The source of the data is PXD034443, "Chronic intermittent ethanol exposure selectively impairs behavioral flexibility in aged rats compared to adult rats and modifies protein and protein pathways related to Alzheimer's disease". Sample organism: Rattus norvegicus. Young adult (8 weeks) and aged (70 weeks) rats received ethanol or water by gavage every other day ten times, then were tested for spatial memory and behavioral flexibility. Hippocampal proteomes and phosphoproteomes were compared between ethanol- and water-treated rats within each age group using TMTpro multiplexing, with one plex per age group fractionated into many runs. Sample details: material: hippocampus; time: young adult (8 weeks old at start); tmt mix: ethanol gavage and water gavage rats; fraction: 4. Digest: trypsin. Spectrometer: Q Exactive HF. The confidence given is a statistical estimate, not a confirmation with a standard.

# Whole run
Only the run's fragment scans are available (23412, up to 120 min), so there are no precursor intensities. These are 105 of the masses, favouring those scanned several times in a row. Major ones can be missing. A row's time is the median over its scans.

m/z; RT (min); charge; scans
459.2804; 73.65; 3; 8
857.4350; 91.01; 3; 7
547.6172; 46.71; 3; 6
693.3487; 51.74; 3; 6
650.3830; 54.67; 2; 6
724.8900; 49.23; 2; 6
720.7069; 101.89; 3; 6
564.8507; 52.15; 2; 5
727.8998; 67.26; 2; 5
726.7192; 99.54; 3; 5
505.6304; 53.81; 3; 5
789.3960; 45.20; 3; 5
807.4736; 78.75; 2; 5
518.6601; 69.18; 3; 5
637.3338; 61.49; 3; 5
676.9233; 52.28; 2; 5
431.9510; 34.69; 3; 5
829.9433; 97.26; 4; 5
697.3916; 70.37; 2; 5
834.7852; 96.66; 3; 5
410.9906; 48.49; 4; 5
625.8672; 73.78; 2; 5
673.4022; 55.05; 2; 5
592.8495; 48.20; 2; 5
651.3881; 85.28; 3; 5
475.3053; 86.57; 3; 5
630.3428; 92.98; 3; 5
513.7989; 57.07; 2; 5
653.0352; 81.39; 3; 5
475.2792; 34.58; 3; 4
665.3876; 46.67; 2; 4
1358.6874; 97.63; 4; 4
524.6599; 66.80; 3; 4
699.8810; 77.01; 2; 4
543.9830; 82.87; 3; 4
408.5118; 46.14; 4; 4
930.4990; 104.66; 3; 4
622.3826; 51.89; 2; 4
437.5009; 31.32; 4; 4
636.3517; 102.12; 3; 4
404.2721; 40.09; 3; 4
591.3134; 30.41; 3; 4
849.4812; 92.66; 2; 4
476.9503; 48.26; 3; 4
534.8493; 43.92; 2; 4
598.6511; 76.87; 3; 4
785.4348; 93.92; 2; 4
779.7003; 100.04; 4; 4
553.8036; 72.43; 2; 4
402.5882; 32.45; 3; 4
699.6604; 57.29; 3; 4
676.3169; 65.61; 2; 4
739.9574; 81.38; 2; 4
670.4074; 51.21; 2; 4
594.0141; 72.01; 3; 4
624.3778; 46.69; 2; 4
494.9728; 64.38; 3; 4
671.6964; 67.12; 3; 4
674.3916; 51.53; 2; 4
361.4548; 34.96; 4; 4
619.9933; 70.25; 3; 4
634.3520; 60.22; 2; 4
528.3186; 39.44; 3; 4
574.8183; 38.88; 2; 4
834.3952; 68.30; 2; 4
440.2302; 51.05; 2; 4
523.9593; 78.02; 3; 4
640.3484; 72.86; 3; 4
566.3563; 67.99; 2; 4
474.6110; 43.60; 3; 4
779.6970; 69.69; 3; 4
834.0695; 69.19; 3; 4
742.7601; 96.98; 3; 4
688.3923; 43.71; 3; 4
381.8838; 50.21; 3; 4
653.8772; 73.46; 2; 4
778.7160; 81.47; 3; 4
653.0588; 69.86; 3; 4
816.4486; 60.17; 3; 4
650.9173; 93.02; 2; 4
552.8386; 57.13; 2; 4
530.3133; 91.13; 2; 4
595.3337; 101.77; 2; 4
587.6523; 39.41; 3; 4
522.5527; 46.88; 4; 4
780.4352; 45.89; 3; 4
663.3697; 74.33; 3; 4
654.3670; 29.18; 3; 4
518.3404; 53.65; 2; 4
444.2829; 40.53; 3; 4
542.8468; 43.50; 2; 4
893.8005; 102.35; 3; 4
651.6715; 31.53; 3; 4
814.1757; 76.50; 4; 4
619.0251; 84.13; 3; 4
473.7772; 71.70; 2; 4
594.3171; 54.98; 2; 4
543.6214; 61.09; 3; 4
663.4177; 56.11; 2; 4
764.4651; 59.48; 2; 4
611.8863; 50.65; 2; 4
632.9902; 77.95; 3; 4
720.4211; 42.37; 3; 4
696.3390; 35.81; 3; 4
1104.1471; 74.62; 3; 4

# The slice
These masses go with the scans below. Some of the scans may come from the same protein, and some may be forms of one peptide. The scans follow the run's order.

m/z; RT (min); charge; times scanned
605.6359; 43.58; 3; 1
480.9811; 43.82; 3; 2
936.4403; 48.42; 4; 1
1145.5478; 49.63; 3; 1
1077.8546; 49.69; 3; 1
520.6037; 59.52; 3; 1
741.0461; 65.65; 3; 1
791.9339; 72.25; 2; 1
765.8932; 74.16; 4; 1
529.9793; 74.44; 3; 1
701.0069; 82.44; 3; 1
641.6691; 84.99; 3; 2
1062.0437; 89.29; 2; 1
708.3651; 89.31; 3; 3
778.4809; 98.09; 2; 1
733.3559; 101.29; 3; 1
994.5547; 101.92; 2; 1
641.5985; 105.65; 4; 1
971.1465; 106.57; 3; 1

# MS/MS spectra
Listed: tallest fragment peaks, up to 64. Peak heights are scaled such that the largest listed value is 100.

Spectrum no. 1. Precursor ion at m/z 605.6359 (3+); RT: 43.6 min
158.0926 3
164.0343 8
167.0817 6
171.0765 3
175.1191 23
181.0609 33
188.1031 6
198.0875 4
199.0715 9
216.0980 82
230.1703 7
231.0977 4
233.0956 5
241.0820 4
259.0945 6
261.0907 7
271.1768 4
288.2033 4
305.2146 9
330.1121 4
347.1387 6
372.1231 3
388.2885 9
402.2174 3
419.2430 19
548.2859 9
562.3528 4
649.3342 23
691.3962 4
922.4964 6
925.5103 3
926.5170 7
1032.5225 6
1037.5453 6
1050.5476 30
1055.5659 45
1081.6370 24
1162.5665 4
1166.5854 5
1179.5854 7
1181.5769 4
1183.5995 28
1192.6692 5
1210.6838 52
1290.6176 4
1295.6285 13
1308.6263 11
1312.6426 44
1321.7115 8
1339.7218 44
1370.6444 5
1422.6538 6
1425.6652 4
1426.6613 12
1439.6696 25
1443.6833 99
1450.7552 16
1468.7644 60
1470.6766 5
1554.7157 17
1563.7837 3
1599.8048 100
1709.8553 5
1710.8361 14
Peptide matches:
* SQMEEEK[TMTpro]TEMIR 99%
Source protein: 1-phosphatidylinositol 4,5-bisphosphate phosphodiesterase beta-1 (Plcb1, P10687)
Peak annotations:
mz,ion
158.0926,y_1-NH3
175.1191,y_1
188.1031,a_2
198.0875,b_2-H2O
199.0715,b_2-NH3
216.0980,b_2
231.0977,int TE
233.0956,int ME-CO
241.0820,int EE-H2O
259.0945,int EE
261.0907,int ME
271.1768,y_2-NH3
288.2033,y_2
305.2146,cleaved tag
330.1121,b_3-NH3
347.1387,b_3
402.2174,y_3-NH3
419.2430,y_3
548.2859,y_4
562.3528,int EK[TMTpro]
649.3342,y_5
691.3962,int EEK[TMTpro]
1081.6370,y_6
1192.6692,y_7-H2O
1210.6838,y_7
1321.7115,y_8-H2O
1339.7218,y_8
1450.7552,y_9-H2O
1468.7644,y_9
1599.8048,y_10
1709.8553,y_11-H2O
1710.8361,y_11-NH3

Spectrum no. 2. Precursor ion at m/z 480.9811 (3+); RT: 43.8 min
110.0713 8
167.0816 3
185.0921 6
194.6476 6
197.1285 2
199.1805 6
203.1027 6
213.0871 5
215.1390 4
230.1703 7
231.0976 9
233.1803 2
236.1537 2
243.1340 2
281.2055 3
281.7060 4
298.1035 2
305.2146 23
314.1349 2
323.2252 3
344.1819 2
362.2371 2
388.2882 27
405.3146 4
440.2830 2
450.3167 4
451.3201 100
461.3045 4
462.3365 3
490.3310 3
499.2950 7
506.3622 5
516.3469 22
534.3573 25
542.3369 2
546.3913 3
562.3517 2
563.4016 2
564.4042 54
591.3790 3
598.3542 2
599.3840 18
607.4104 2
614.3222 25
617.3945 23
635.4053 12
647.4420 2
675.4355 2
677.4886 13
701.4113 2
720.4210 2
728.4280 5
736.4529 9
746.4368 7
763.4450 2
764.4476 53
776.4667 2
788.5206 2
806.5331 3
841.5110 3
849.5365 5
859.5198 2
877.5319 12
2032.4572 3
Peptide matches:
* K[TMTpro]TTELIK[TMTpro] 80%
* [TMTpro]-KTTELIK[TMTpro] 5%
Same sequence; the site is what is uncertain.
Source protein: 1-phosphatidylinositol 4,5-bisphosphate phosphodiesterase beta-1 (Plcb1, P10687)
Peak annotations (first sequence):
mz,ion
185.0921,int TT-H2O
203.1027,int TT
213.0871,int TE-H2O
215.1390,int EL-CO
231.0976,int TE
243.1340,int EL
305.2146,cleaved tag
344.1819,int TEL
405.3146,a_1
451.3201,y_1
506.3622,a_2
516.3469,b_2-H2O
534.3573,b_2
546.3913,y_2-H2O
564.4042,y_2
607.4104,a_3
617.3945,b_3-H2O
635.4053,b_3
677.4886,y_3
736.4529,a_4
746.4368,b_4-H2O
764.4476,b_4
788.5206,y_4-H2O
806.5331,y_4
849.5365,a_5
859.5198,b_5-H2O
877.5319,b_5

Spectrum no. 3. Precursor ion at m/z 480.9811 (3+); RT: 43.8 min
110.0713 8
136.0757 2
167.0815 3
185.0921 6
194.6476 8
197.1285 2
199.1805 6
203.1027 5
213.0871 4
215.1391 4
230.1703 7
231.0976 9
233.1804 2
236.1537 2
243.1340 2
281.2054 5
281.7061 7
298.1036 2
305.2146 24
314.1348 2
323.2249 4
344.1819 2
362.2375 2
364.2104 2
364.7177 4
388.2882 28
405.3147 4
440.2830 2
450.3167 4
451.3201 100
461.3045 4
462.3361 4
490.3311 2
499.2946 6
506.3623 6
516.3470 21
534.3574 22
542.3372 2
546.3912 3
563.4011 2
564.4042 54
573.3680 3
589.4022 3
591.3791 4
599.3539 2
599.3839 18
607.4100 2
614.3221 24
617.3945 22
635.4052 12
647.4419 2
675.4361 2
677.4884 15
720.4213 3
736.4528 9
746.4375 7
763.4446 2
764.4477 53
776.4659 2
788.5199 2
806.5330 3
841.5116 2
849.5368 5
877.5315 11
Peptide matches:
* K[TMTpro]TTELIK[TMTpro] 80%
* [TMTpro]-KTTELIK[TMTpro] 5%
Same sequence; the site is what is uncertain.
Source protein: 1-phosphatidylinositol 4,5-bisphosphate phosphodiesterase beta-1 (Plcb1, P10687)
Peak annotations (first sequence):
mz,ion
185.0921,int TT-H2O
203.1027,int TT
213.0871,int TE-H2O
215.1391,int EL-CO
231.0976,int TE
243.1340,int EL
305.2146,cleaved tag
344.1819,int TEL
405.3147,a_1
451.3201,y_1
506.3623,a_2
516.3470,b_2-H2O
534.3574,b_2
546.3912,y_2-H2O
564.4042,y_2
607.4100,a_3
617.3945,b_3-H2O
635.4052,b_3
677.4884,y_3
736.4528,a_4
746.4375,b_4-H2O
764.4477,b_4
788.5199,y_4-H2O
806.5330,y_4
849.5368,a_5
877.5315,b_5

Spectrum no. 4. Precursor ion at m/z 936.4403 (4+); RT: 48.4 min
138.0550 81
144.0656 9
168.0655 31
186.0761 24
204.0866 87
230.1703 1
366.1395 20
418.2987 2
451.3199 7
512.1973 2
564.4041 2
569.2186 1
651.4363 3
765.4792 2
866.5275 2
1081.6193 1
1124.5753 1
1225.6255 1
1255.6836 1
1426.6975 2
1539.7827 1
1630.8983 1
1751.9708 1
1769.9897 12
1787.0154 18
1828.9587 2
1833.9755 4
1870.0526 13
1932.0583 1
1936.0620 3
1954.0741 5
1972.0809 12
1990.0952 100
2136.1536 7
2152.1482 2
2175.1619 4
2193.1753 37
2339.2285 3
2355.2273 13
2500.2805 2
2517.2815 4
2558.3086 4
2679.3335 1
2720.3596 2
Peptide matches:
* [TMTpro]-LNSSSQTNSLK[TMTpro] plus an N-glycan near 1956 Da; its composition is open 90%
Source protein: Neuronal pentraxin-1 (Nptx1, P47971)
Peak annotations:
mz,ion
138.0550,HexNAc fragment
144.0656,HexNAc fragment
168.0655,HexNAc-2H2O
186.0761,HexNAc-H2O
204.0866,HexNAc
366.1395,HexHexNAc
418.2987,b_1
451.3199,y_1
512.1973,HexHexNAcFuc
564.4041,y_2
651.4363,y_3
765.4792,y_4
866.5275,y_5
1081.6193,y_7
1255.6836,y_9
1787.0154,Y0
1990.0952,Y1
2136.1536,Y1+Fuc
2193.1753,Y2
2339.2285,Y2+Fuc
2355.2273,Y3
2517.2815,Y4
2679.3335,Y5

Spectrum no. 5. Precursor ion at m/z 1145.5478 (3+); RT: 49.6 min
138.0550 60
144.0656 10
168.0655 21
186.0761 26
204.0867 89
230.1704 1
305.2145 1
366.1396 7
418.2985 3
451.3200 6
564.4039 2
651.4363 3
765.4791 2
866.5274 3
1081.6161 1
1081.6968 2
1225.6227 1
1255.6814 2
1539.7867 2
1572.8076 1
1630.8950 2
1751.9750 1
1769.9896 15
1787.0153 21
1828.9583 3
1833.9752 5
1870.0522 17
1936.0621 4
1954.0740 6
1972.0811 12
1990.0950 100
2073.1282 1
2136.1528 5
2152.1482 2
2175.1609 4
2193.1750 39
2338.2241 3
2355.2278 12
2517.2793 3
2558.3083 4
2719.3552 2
Peptide matches:
* [TMTpro]-LN[Glycan:HexNAc5Hex3Fuc1]SSSQTNSLK[TMTpro] 90%
Source protein: Neuronal pentraxin-1 (Nptx1, P47971)
Peak annotations:
mz,ion
138.0550,HexNAc fragment
144.0656,HexNAc fragment
168.0655,HexNAc-2H2O
186.0761,HexNAc-H2O
204.0867,HexNAc
305.2145,cleaved tag
366.1396,HexHexNAc
418.2985,b_1
451.3200,y_1
564.4039,y_2
651.4363,y_3
765.4791,y_4
866.5274,y_5
1081.6161,y_7
1255.6814,y_9
1787.0153,Y0
1990.0950,Y1
2136.1528,Y1+Fuc
2193.1750,Y2
2355.2278,Y3
2517.2793,Y4

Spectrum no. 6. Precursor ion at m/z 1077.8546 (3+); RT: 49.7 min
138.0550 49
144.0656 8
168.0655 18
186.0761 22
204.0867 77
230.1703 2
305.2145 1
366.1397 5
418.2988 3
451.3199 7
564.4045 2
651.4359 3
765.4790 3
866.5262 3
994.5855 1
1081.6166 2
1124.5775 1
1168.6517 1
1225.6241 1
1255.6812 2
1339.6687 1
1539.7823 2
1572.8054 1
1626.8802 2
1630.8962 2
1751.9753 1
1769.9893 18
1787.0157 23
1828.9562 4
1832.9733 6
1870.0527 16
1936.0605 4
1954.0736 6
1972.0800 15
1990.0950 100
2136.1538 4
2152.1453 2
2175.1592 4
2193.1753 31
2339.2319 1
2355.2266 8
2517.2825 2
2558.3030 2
Peptide matches:
* [TMTpro]-LN[Glycan:HexNAc4Hex3Fuc1]SSSQTNSLK[TMTpro] 90%
Source protein: Neuronal pentraxin-1 (Nptx1, P47971)
Peak annotations:
mz,ion
138.0550,HexNAc fragment
144.0656,HexNAc fragment
168.0655,HexNAc-2H2O
186.0761,HexNAc-H2O
204.0867,HexNAc
305.2145,cleaved tag
366.1397,HexHexNAc
418.2988,b_1
451.3199,y_1
564.4045,y_2
651.4359,y_3
765.4790,y_4
866.5262,y_5
994.5855,y_6
1081.6166,y_7
1168.6517,y_8
1255.6812,y_9
1787.0157,Y0
1990.0950,Y1
2136.1538,Y1+Fuc
2193.1753,Y2
2339.2319,Y2+Fuc
2355.2266,Y3
2517.2825,Y4

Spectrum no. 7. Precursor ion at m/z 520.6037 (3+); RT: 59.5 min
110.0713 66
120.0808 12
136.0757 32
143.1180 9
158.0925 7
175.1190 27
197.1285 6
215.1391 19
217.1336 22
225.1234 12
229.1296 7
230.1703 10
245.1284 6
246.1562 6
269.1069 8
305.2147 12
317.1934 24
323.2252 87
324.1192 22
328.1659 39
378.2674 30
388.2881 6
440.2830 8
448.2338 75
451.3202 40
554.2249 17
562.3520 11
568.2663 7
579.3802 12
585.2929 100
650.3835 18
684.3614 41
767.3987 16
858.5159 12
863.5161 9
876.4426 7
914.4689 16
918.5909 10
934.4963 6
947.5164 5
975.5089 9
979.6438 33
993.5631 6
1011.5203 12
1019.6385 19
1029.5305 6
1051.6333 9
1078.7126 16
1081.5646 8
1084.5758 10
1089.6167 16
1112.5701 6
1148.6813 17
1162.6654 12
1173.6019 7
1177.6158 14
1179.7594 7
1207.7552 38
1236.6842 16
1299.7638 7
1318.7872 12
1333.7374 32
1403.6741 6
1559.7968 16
Peptide matches:
* [TMTpro]-Q[Ammonia-loss]DPFTVHMAAR 75%
Source protein: V-type proton ATPase subunit H (Atp6v1h, A0A8I5ZWI2), if the peptide is right
Peak annotations:
mz,ion
110.0713,imm(H)
120.0808,imm(F)
158.0925,y_1-NH3
175.1190,y_1
229.1296,y_2-NH3
246.1562,y_2
305.2147,cleaved tag
317.1934,y_3
448.2338,y_4
568.2663,y_5-NH3
585.2929,y_5
684.3614,y_6
767.3987,y_7-H2O
876.4426,b_5
914.4689,y_8-H2O
947.5164,a_6
975.5089,b_6
1011.5203,y_9-H2O
1029.5305,y_9
1084.5758,a_7
1112.5701,b_7
1559.7968,p

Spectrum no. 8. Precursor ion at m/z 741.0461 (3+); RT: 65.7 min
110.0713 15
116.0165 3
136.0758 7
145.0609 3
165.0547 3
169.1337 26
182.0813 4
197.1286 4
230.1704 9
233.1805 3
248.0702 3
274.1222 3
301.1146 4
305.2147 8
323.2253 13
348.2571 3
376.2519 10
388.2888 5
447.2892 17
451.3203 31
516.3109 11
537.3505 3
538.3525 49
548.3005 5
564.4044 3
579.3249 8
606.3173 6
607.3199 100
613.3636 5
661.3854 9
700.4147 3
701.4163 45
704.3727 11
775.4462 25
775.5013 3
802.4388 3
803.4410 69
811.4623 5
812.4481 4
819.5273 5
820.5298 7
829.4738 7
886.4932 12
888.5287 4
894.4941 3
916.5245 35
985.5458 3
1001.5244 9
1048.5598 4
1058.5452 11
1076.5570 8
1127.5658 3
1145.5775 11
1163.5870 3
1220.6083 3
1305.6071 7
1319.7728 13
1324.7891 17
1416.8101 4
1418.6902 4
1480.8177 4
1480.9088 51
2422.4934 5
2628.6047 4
Peptide matches:
* [TMTpro]-AAC[Carbamidomethyl]PVLC[Carbamidomethyl]SGN[Deamidated]GQYSK[TMTpro] 99%
Source protein: Teneurin-2 (Tenm2, Q9R1K2)
Peak annotations:
mz,ion
136.0758,imm(Y)
145.0609,int SG
169.1337,int PV-CO
197.1286,int PV
248.0702,int C[Carbamidomethyl]S
274.1222,int LC[Carbamidomethyl]
301.1146,int N[Deamidated]GQ
305.2147,cleaved tag
348.2571,a_1
376.2519,b_1
447.2892,b_2
451.3203,y_1
538.3525,y_2
579.3249,a_3
607.3199,b_3
701.4163,y_3
704.3727,b_4
775.4462,a_5
803.4410,b_5
811.4623,y_4-H2O
812.4481,y_4-NH3
829.4738,y_4
886.4932,y_5
888.5287,a_6
916.5245,b_6
1001.5244,y_6
1048.5598,a_7
1058.5452,y_7
1076.5570,b_7
1127.5658,y_8-H2O
1145.5775,y_8
1163.5870,b_8
1220.6083,b_9
1305.6071,y_9
1418.6902,y_10

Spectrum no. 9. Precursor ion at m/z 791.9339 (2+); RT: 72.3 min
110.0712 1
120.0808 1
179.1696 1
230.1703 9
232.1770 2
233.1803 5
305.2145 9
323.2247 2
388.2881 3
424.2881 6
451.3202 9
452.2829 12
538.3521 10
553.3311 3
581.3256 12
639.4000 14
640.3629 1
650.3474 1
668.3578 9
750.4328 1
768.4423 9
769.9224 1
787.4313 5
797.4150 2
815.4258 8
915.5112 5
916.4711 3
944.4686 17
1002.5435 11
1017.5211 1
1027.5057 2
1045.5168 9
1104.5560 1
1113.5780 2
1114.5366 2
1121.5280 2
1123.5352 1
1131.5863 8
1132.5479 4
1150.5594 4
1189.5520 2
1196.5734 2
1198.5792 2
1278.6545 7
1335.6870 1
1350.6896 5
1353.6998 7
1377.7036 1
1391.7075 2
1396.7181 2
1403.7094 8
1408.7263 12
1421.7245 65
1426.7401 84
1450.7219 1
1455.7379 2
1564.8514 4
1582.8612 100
Peptide matches:
* [TMTpro]-FESFETSK[TMTpro] 99%
Source protein: 1-phosphatidylinositol 4,5-bisphosphate phosphodiesterase beta-1 (Plcb1, P10687)
Peak annotations:
mz,ion
120.0808,imm(F)
305.2145,cleaved tag
424.2881,a_1
451.3202,y_1
452.2829,b_1
538.3521,y_2
553.3311,a_2
581.3256,b_2
639.4000,y_3
640.3629,a_3
650.3474,b_3-H2O
668.3578,b_3
750.4328,y_4-H2O
768.4423,y_4
787.4313,a_4
797.4150,b_4-H2O
815.4258,b_4
915.5112,y_5
916.4711,a_5
944.4686,b_5
1002.5435,y_6
1017.5211,a_6
1027.5057,b_6-H2O
1045.5168,b_6
1104.5560,a_7
1113.5780,y_7-H2O
1114.5366,b_7-H2O
1131.5863,y_7
1132.5479,b_7
1582.8612,p

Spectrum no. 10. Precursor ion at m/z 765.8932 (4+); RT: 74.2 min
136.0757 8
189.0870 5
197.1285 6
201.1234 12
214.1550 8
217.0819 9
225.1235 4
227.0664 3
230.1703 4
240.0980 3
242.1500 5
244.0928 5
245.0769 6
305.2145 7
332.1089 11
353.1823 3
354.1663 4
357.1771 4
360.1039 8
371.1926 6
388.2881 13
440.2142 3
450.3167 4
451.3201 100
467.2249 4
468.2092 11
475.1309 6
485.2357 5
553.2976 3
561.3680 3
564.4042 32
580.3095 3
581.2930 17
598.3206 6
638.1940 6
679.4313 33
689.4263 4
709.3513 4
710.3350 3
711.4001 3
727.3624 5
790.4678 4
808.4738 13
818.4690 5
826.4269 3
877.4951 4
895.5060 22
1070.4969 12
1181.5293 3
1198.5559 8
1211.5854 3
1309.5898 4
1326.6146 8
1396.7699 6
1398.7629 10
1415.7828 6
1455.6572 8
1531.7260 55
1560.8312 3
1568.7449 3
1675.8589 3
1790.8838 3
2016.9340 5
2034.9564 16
Peptide matches:
* QLENLEQQK[TMTpro]YDDEDISEDIK[TMTpro] 99%
Source protein: V-type proton ATPase subunit H (Atp6v1h, A0A8I5ZWI2)
Peak annotations:
mz,ion
136.0757,imm(Y)
189.0870,int SE-CO
201.1234,int IS
214.1550,a_2
217.0819,int SE
225.1235,b_2-NH3
227.0664,int DE-H2O
242.1500,b_2
244.0928,int EN
245.0769,int DE
305.2145,cleaved tag
332.1089,int SED
353.1823,b_3-H2O
354.1663,b_3-NH3
357.1771,int LEN
360.1039,int DDE
371.1926,b_3
451.3201,y_1
467.2249,b_4-H2O
468.2092,b_4-NH3
475.1309,int DDED
485.2357,b_4
561.3680,int QK[TMTpro]
564.4042,y_2
580.3095,b_5-H2O
581.2930,b_5-NH3
598.3206,b_5
679.4313,y_3
689.4263,int QQK[TMTpro]
709.3513,b_6-H2O
710.3350,b_6-NH3
711.4001,int K[TMTpro]YD
727.3624,b_6
790.4678,y_4-H2O
808.4738,y_4
818.4690,int EQQK[TMTpro]
826.4269,int K[TMTpro]YDD
877.4951,y_5-H2O
895.5060,y_5
1398.7629,b_9-NH3
1415.7828,b_9
1560.8312,b_10-H2O
1675.8589,b_11-H2O
1790.8838,b_12-H2O
2034.9564,b_14-H2O

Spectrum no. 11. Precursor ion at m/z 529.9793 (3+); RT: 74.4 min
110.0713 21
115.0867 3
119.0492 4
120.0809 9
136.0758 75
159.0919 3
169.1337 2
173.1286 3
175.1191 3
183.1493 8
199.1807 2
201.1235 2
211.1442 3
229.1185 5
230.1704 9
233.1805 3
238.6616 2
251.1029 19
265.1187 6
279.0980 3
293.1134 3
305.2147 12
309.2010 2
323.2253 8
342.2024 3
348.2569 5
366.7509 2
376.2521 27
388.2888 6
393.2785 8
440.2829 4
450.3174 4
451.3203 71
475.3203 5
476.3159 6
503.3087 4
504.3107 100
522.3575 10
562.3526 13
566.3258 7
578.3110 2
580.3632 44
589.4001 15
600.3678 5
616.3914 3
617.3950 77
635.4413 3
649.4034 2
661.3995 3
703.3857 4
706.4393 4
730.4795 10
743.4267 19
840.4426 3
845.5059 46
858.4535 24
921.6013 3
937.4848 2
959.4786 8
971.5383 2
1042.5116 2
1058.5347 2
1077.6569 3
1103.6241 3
Peptide matches:
* [TMTpro]-AQLLDYEK[TMTpro] 99%
Source protein: Glutamyl aminopeptidase (Enpep, P50123)
Peak annotations:
mz,ion
136.0758,imm(Y)
201.1235,int LD-CO
229.1185,int LD
251.1029,int DY-CO
265.1187,int YE-CO
279.0980,int DY
293.1134,int YE
305.2147,cleaved tag
342.2024,int LLD
348.2569,a_1
376.2521,b_1
451.3203,y_1
476.3159,a_2
504.3107,b_2
562.3526,y_2-H2O
580.3632,y_2
589.4001,a_3
600.3678,b_3-NH3
617.3950,b_3
730.4795,b_4
743.4267,y_3
840.4426,y_4-H2O
845.5059,b_5
858.4535,y_4
971.5383,y_5

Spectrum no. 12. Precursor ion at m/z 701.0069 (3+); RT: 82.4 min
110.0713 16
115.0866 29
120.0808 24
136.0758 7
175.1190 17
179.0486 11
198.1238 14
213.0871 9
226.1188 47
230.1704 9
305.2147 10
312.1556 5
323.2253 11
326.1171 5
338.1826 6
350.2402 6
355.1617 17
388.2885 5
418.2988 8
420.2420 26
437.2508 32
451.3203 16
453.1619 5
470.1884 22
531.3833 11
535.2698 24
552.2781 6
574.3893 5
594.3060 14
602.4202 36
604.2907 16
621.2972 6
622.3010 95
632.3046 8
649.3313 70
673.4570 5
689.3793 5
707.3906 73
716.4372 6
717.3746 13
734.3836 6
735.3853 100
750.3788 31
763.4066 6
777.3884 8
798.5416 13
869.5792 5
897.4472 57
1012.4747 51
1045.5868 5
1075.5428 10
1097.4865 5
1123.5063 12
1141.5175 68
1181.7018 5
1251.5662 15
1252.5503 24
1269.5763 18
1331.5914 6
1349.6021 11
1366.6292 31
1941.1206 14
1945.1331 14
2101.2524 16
Peptide matches:
* [TMTpro]-N[Deamidated]DSIPQEDFTPDVYR 99%
Source protein: 1-phosphatidylinositol 4,5-bisphosphate phosphodiesterase beta-1 (Plcb1, P10687)
Peak annotations:
mz,ion
120.0808,imm(F)
136.0758,imm(Y)
175.1190,y_1
198.1238,int PQ-CO
213.0871,int PD
226.1188,int PQ
305.2147,cleaved tag
312.1556,int PDV
338.1826,y_2
355.1617,int PQE
420.2420,b_1
437.2508,y_3
470.1884,int PQED
535.2698,b_2
552.2781,y_4
594.3060,a_3
604.2907,b_3-H2O
622.3010,b_3
632.3046,y_5-NH3
649.3313,y_5
707.3906,a_4
717.3746,b_4-H2O
735.3853,b_4
750.3788,y_6
897.4472,y_7
1012.4747,y_8
1123.5063,y_9-H2O
1141.5175,y_9
1251.5662,y_10-H2O
1252.5503,y_10-NH3
1269.5763,y_10
1349.6021,y_11-NH3
1366.6292,y_11

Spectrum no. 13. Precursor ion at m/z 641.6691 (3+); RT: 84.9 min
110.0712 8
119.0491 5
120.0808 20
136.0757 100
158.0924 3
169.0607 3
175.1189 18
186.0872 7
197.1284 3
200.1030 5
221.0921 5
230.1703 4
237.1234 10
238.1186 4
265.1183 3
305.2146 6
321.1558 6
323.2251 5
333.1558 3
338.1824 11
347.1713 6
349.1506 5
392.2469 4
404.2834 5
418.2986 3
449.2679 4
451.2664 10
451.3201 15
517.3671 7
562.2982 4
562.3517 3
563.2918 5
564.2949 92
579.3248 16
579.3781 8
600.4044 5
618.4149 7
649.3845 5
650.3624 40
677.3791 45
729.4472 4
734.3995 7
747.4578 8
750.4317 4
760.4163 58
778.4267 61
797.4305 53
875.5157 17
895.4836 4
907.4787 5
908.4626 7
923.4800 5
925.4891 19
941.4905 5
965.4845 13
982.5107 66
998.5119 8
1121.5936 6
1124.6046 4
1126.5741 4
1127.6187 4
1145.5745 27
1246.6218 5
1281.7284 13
Peptide matches:
* [TMTpro]-SGDITYGQFAQLYR 99%
Source protein: 1-phosphatidylinositol 4,5-bisphosphate phosphodiesterase gamma-1 (Plcg1, P10686)
Peak annotations:
mz,ion
120.0808,imm(F)
136.0757,imm(Y)
158.0924,y_1-NH3
175.1189,y_1
186.0872,int GQ
200.1030,int AQ
221.0921,int YG
237.1234,int TY-CO
265.1183,int TY
305.2146,cleaved tag
321.1558,y_2-NH3
333.1558,int GQF
338.1824,y_2
347.1713,int QFA
349.1506,int YGQ
392.2469,b_1
449.2679,b_2
451.2664,y_3
562.2982,y_4-NH3
564.2949,b_3
579.3248,y_4
649.3845,a_4
650.3624,y_5
677.3791,b_4
750.4317,a_5
760.4163,b_5-H2O
778.4267,b_5
797.4305,y_6
908.4626,y_7-NH3
923.4800,b_6-H2O
925.4891,y_7
941.4905,b_6
965.4845,y_8-NH3
982.5107,y_8
998.5119,b_7
1126.5741,b_8
1145.5745,y_9
1246.6218,y_10

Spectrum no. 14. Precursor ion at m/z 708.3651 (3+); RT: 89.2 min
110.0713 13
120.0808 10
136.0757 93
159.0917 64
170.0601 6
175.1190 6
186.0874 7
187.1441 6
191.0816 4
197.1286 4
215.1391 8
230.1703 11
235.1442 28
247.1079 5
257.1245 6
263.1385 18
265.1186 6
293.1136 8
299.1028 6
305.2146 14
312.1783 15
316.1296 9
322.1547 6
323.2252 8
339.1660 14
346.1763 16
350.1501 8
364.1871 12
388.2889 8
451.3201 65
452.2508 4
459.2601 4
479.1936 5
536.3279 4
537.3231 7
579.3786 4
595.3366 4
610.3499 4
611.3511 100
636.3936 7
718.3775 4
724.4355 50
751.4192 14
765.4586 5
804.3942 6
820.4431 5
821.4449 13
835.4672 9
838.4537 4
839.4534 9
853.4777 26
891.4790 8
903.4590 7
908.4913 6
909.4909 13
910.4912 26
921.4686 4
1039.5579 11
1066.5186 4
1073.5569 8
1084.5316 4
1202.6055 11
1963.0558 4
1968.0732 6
Peptide matches:
* VYTLSTAGQYWELC[Carbamidomethyl]K[TMTpro] 99%
Source protein: Tectonin beta-propeller repeat-containing protein 1 (Tecpr1, Q3ZBA0)
Peak annotations:
mz,ion
136.0757,imm(Y)
159.0917,imm(W)
186.0874,int GQ
187.1441,int TL-CO
197.1286,int TL-H2O
215.1391,int TL
235.1442,a_2
247.1079,int YT-H2O
257.1245,int AGQ
263.1385,b_2
265.1186,int YT
305.2146,cleaved tag
316.1296,int WE
322.1547,int YW-CO
346.1763,b_3-H2O
350.1501,int YW
364.1871,b_3
451.3201,y_1
459.2601,b_4-H2O
479.1936,int YWE
611.3511,y_2
718.3775,b_7-H2O
724.4355,y_3
835.4672,y_4-H2O
853.4777,y_4
903.4590,b_9-H2O
921.4686,b_9
1039.5579,y_5
1066.5186,b_10-H2O
1084.5316,b_10

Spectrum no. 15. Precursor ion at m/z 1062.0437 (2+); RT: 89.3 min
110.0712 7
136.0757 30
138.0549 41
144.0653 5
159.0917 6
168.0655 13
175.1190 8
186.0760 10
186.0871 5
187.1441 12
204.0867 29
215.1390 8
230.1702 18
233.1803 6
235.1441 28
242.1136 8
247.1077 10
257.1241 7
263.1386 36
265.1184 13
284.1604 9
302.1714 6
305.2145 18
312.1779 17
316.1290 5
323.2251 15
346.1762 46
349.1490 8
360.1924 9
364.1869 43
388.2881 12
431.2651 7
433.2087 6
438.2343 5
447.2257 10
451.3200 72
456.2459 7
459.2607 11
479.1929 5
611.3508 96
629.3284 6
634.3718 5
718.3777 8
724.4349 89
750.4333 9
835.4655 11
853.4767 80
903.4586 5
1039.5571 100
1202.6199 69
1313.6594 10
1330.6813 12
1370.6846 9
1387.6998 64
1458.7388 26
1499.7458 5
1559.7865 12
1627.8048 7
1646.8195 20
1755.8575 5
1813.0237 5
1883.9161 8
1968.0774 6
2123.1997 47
Same neutral mass as scan 14, in a different charge state and at about the same time. Shared peaks include scan 14's b_2, b_3, y_1, y_2, y_3, y_4 and y_5.
Peptide matches:
* VYTLSTAGQYWELC[Carbamidomethyl]K[TMTpro] 99%
Source protein: Tectonin beta-propeller repeat-containing protein 1 (Tecpr1, Q3ZBA0)
Peak annotations:
mz,ion
136.0757,imm(Y)
159.0917,imm(W)
186.0871,int GQ
187.1441,int TL-CO
215.1390,int TL
235.1441,a_2
247.1077,int YT-H2O
257.1241,int AGQ
263.1386,b_2
265.1184,int YT
284.1604,int TLS-H2O
302.1714,int TLS
305.2145,cleaved tag
316.1290,int WE
346.1762,b_3-H2O
349.1490,int GQY
364.1869,b_3
451.3200,y_1
459.2607,b_4-H2O
479.1929,int YWE
611.3508,y_2
718.3777,b_7-H2O
724.4349,y_3
835.4655,y_4-H2O
853.4767,y_4
903.4586,b_9-H2O
1039.5571,y_5
1202.6199,y_6
1313.6594,y_7-NH3
1330.6813,y_7
1370.6846,y_8-NH3
1387.6998,y_8
1458.7388,y_9
1559.7865,y_10
1646.8195,y_11

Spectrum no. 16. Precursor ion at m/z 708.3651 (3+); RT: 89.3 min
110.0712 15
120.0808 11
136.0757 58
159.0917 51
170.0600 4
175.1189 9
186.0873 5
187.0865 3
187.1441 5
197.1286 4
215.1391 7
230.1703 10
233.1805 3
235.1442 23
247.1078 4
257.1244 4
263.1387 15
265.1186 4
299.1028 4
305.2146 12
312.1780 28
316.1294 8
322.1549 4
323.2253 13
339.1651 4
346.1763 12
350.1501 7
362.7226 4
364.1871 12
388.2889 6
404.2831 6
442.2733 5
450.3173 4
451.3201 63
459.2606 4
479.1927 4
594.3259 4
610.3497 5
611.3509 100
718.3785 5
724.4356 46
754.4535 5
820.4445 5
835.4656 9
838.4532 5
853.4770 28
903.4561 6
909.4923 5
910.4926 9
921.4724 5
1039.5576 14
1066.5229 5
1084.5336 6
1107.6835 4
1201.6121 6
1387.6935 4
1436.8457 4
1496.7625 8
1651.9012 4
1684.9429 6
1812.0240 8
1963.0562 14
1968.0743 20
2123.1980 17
Same precursor as scan 14 and at about the same time. The peaks in common include scan 14's b_3, b_9, b_10, y_1, y_2, y_3, y_4 and y_5.
Peptide matches:
* VYTLSTAGQYWELC[Carbamidomethyl]K[TMTpro] 99%
Source protein: Tectonin beta-propeller repeat-containing protein 1 (Tecpr1, Q3ZBA0)
Peak annotations:
mz,ion
136.0757,imm(Y)
159.0917,imm(W)
186.0873,int GQ
187.1441,int TL-CO
197.1286,int TL-H2O
215.1391,int TL
235.1442,a_2
247.1078,int YT-H2O
257.1244,int AGQ
263.1387,b_2
265.1186,int YT
305.2146,cleaved tag
316.1294,int WE
322.1549,int YW-CO
346.1763,b_3-H2O
350.1501,int YW
362.7226,y_3 2+
364.1871,b_3
451.3201,y_1
459.2606,b_4-H2O
479.1927,int YWE
594.3259,y_2-NH3
611.3509,y_2
718.3785,b_7-H2O
724.4356,y_3
835.4656,y_4-H2O
853.4770,y_4
903.4561,b_9-H2O
921.4724,b_9
1039.5576,y_5
1066.5229,b_10-H2O
1084.5336,b_10
1387.6935,y_8

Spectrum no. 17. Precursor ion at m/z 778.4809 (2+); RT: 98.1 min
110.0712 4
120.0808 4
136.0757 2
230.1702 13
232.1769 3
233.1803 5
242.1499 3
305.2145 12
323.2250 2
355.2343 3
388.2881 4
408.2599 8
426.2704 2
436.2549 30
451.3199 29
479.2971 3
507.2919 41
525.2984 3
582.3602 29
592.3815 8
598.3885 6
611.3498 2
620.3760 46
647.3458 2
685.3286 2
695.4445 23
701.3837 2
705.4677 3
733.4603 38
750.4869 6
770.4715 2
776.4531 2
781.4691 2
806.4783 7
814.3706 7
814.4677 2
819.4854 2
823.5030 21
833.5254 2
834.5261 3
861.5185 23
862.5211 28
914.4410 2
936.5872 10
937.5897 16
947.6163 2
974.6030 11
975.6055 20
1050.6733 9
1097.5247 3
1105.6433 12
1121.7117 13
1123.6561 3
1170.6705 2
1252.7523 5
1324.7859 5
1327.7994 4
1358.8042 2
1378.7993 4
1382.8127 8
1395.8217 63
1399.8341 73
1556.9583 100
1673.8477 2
Peptide matches:
* [TMTpro]-MAILQIMK[TMTpro] 99%
Source protein: Transcription intermediary factor 1-beta (Trim28, O08629)
Peak annotations:
mz,ion
242.1499,int LQ
305.2145,cleaved tag
355.2343,int ILQ
408.2599,a_1
426.2704,int AILQ
436.2549,b_1
451.3199,y_1
479.2971,a_2
507.2919,b_2
582.3602,y_2
592.3815,a_3
620.3760,b_3
695.4445,y_3
705.4677,a_4
733.4603,b_4
806.4783,y_4-NH3
823.5030,y_4
833.5254,a_5
861.5185,b_5
936.5872,y_5
974.6030,b_6
1105.6433,b_7

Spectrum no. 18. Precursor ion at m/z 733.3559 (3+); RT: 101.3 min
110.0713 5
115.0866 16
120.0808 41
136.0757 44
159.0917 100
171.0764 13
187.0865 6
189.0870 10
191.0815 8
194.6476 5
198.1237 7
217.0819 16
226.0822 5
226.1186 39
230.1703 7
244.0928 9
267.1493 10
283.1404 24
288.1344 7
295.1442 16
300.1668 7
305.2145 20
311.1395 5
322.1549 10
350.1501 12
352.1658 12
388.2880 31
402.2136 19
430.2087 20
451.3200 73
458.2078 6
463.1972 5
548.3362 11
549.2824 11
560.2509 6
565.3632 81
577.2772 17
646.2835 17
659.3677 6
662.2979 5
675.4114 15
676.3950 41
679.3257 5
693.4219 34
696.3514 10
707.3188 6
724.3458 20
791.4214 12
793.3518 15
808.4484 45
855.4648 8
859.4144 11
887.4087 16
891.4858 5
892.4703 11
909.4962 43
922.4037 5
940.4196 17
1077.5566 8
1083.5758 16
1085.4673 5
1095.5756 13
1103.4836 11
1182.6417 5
Peptide matches:
* TDPQGFFFYWTDQNK[TMTpro] 99%
Source protein: 1-phosphatidylinositol 4,5-bisphosphate phosphodiesterase beta-1 (Plcb1, P10687)
Peak annotations:
mz,ion
120.0808,imm(F)
136.0757,imm(Y)
159.0917,imm(W)
189.0870,a_2
198.1237,int PQ-CO
217.0819,b_2
226.1186,int PQ
244.0928,int DQ
267.1493,int FF-CO
283.1404,int PQG
288.1344,int WT
295.1442,int FF
305.2145,cleaved tag
311.1395,int FY
322.1549,int YW-CO
350.1501,int YW
352.1658,int GFF
430.2087,int PQGF
451.3200,y_1
458.2078,int FFY
548.3362,y_2-NH3
565.3632,y_2
577.2772,int PQGFF
646.2835,b_6
675.4114,y_3-H2O
676.3950,y_3-NH3
693.4219,y_3
724.3458,int PQGFFF
791.4214,y_4-NH3
793.3518,b_7
808.4484,y_4
891.4858,y_5-H2O
892.4703,y_5-NH3
909.4962,y_5
922.4037,b_8-H2O
940.4196,b_8
1077.5566,y_6-H2O
1085.4673,b_9-H2O
1095.5756,y_6
1103.4836,b_9

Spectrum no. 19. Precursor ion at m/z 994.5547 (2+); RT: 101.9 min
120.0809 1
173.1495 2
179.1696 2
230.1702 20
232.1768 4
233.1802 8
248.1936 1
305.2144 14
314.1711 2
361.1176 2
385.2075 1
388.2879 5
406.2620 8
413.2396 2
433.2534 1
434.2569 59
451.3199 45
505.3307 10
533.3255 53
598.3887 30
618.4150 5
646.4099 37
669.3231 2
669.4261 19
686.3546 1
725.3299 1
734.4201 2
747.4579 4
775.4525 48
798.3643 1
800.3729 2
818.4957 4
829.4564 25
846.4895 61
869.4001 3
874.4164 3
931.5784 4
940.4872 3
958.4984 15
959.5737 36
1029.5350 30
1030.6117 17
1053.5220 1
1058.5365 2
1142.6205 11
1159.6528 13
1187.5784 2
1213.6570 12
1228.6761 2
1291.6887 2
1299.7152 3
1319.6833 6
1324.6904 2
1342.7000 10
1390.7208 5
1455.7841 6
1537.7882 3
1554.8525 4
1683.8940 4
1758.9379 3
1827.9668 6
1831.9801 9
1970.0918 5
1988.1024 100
Peptide matches:
* [TMTpro]-EVIEAIAEC[Carbamidomethyl]AFK[TMTpro] 99%
Source protein: 1-phosphatidylinositol 4,5-bisphosphate phosphodiesterase beta-1 (Plcb1, P10687)
Peak annotations:
mz,ion
120.0809,imm(F)
305.2144,cleaved tag
314.1711,int IEA
361.1176,int AEC[Carbamidomethyl]
385.2075,int EAIA
406.2620,a_1
413.2396,int VIEA
434.2569,b_1
451.3199,y_1
505.3307,a_2
533.3255,b_2
598.3887,y_2
618.4150,a_3
646.4099,b_3
669.4261,y_3
747.4579,a_4
775.4525,b_4
818.4957,a_5
829.4564,y_4
846.4895,b_5
931.5784,a_6
940.4872,y_5-H2O
958.4984,y_5
959.5737,b_6
1029.5350,y_6
1030.6117,b_7
1142.6205,y_7
1159.6528,b_8
1213.6570,y_8
1291.6887,a_9
1319.6833,b_9
1324.6904,y_9-H2O
1342.7000,y_9
1390.7208,b_10
1455.7841,y_10
1537.7882,b_11
1554.8525,y_11
1988.1024,p

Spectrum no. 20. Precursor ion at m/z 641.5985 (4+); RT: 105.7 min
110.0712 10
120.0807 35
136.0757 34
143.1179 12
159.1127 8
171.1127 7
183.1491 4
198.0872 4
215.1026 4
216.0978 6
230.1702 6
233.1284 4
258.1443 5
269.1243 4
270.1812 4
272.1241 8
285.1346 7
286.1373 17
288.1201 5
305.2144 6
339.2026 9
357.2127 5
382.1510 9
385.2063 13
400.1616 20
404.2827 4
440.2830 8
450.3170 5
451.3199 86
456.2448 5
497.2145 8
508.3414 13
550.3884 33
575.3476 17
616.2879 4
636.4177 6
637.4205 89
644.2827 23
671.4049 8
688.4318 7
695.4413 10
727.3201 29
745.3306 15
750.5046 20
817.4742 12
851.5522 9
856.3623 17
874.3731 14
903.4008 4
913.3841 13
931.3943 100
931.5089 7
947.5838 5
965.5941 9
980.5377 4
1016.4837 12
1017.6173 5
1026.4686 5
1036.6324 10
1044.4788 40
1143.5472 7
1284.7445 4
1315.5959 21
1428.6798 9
Peptide matches:
* HFDPFTEGIVDGIVANTLSVK[TMTpro] 99%
Source protein: 1-phosphatidylinositol 4,5-bisphosphate phosphodiesterase beta-1 (Plcb1, P10687)
Peak annotations:
mz,ion
110.0712,imm(H)
120.0807,imm(F)
143.1179,int GI-CO
171.1127,int GI
198.0872,int NT-H2O
215.1026,int VD
216.0978,int NT
270.1812,int GIV
272.1241,int VDG
285.1346,b_2
286.1373,int DGI
288.1201,int TEG
305.2144,cleaved tag
382.1510,b_3-H2O
385.2063,int GIVD
400.1616,b_3
451.3199,y_1
497.2145,b_4
550.3884,y_2
616.2879,a_5
637.4205,y_3
644.2827,b_5
727.3201,b_6-H2O
745.3306,b_6
750.5046,y_4
851.5522,y_5
856.3623,b_7-H2O
874.3731,b_7
903.4008,a_8
913.3841,b_8-H2O
931.3943,b_8
947.5838,y_6-H2O
965.5941,y_6
1016.4837,a_9
1026.4686,b_9-H2O
1036.6324,y_7
1044.4788,b_9
1143.5472,b_10
1315.5959,b_12
1428.6798,b_13

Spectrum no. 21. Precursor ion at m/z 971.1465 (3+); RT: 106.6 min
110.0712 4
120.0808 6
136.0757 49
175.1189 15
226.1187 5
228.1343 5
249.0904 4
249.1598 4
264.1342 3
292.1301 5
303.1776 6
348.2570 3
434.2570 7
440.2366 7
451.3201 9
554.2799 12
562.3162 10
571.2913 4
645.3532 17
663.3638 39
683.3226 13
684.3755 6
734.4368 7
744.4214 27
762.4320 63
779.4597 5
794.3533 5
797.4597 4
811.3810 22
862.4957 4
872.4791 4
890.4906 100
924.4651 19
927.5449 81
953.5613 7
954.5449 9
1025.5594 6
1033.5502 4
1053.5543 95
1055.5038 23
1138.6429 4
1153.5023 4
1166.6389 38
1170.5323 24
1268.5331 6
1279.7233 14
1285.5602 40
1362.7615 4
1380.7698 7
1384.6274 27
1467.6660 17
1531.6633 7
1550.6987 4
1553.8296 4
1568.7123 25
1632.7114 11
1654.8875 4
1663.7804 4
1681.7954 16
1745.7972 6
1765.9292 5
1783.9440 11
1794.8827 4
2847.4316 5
Peptide matches:
* [TMTpro]-EQTVQYILTM[Oxidation]VDDMLQENHQR 99%
Source protein: V-type proton ATPase subunit H (Atp6v1h, A0A8I5ZWI2)
Peak annotations:
mz,ion
110.0712,imm(H)
136.0757,imm(Y)
175.1189,y_1
228.1343,int VQ
249.0904,int TM[Oxidation]
264.1342,int QY-CO
292.1301,int QY
303.1776,y_2
434.2570,b_1
440.2366,y_3
554.2799,y_4
562.3162,b_2
645.3532,b_3-H2O
663.3638,b_3
683.3226,y_5
734.4368,a_4
744.4214,b_4-H2O
762.4320,b_4
794.3533,y_6-NH3
811.3810,y_6
862.4957,a_5
872.4791,b_5-H2O
890.4906,b_5
924.4651,y_7
1025.5594,a_6
1053.5543,b_6
1055.5038,y_8
1138.6429,a_7
1153.5023,y_9-NH3
1166.6389,b_7
1170.5323,y_9
1268.5331,y_10-NH3
1279.7233,b_8
1285.5602,y_10
1362.7615,b_9-H2O
1380.7698,b_9
1384.6274,y_11
1467.6660,y_12-CH4SO
1531.6633,y_12
1568.7123,y_13-CH4SO
1632.7114,y_13
1681.7954,y_14-CH4SO
1745.7972,y_14
1794.8827,y_15-CH4SO

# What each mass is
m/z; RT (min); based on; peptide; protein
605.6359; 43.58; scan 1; SQMEEEK[TMTpro]TEMIR; Plcb1
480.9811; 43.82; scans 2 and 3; K[TMTpro]TTELIK[TMTpro] (site uncertain); Plcb1
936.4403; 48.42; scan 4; [TMTpro]-LNSSSQTNSLK[TMTpro] carrying about 1956 Da of N-glycan of unsettled composition; Nptx1
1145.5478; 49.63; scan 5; [TMTpro]-LN[Glycan:HexNAc5Hex3Fuc1]SSSQTNSLK[TMTpro]; Nptx1
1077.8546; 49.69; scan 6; [TMTpro]-LN[Glycan:HexNAc4Hex3Fuc1]SSSQTNSLK[TMTpro]; Nptx1
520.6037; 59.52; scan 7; [TMTpro]-Q[Ammonia-loss]DPFTVHMAAR (uncertain); Atp6v1h, if the peptide is right
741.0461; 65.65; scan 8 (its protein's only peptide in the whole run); [TMTpro]-AAC[Carbamidomethyl]PVLC[Carbamidomethyl]SGN[Deamidated]GQYSK[TMTpro]; Tenm2 (rests on one peptide)
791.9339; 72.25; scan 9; [TMTpro]-FESFETSK[TMTpro]; Plcb1
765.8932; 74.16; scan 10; QLENLEQQK[TMTpro]YDDEDISEDIK[TMTpro]; Atp6v1h
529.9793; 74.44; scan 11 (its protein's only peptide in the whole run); [TMTpro]-AQLLDYEK[TMTpro]; Enpep (rests on one peptide)
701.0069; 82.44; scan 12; [TMTpro]-N[Deamidated]DSIPQEDFTPDVYR; Plcb1
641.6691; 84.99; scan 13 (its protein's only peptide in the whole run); [TMTpro]-SGDITYGQFAQLYR; Plcg1 (rests on one peptide)
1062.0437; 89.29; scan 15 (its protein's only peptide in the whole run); VYTLSTAGQYWELC[Carbamidomethyl]K[TMTpro]; Tecpr1 (rests on one peptide)
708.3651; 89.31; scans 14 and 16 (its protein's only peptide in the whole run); VYTLSTAGQYWELC[Carbamidomethyl]K[TMTpro]; Tecpr1 (rests on one peptide)
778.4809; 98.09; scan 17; [TMTpro]-MAILQIMK[TMTpro]; Trim28
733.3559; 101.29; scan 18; TDPQGFFFYWTDQNK[TMTpro]; Plcb1
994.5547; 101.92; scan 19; [TMTpro]-EVIEAIAEC[Carbamidomethyl]AFK[TMTpro]; Plcb1
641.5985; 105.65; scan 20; HFDPFTEGIVDGIVANTLSVK[TMTpro]; Plcb1
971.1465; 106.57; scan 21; [TMTpro]-EQTVQYILTM[Oxidation]VDDMLQENHQR; Atp6v1h

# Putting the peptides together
- Scans 1, 2, 3, 9, 12, 18, 19 and 20: 7 peptides of 1-phosphatidylinositol 4,5-bisphosphate phosphodiesterase beta-1 (Plcb1, P10687). These scans cover residues 45-59, 199-213, 390-401, 552-559, 661-681, 940-946 and 1089-1100 of its 1216 residues.
- Scans 10 and 21: 2 peptides of V-type proton ATPase subunit H (Atp6v1h, A0A8I5ZWI2). These scans cover residues 87-107 and 317-336 of its 491 residues. Scan 7 may belong here too.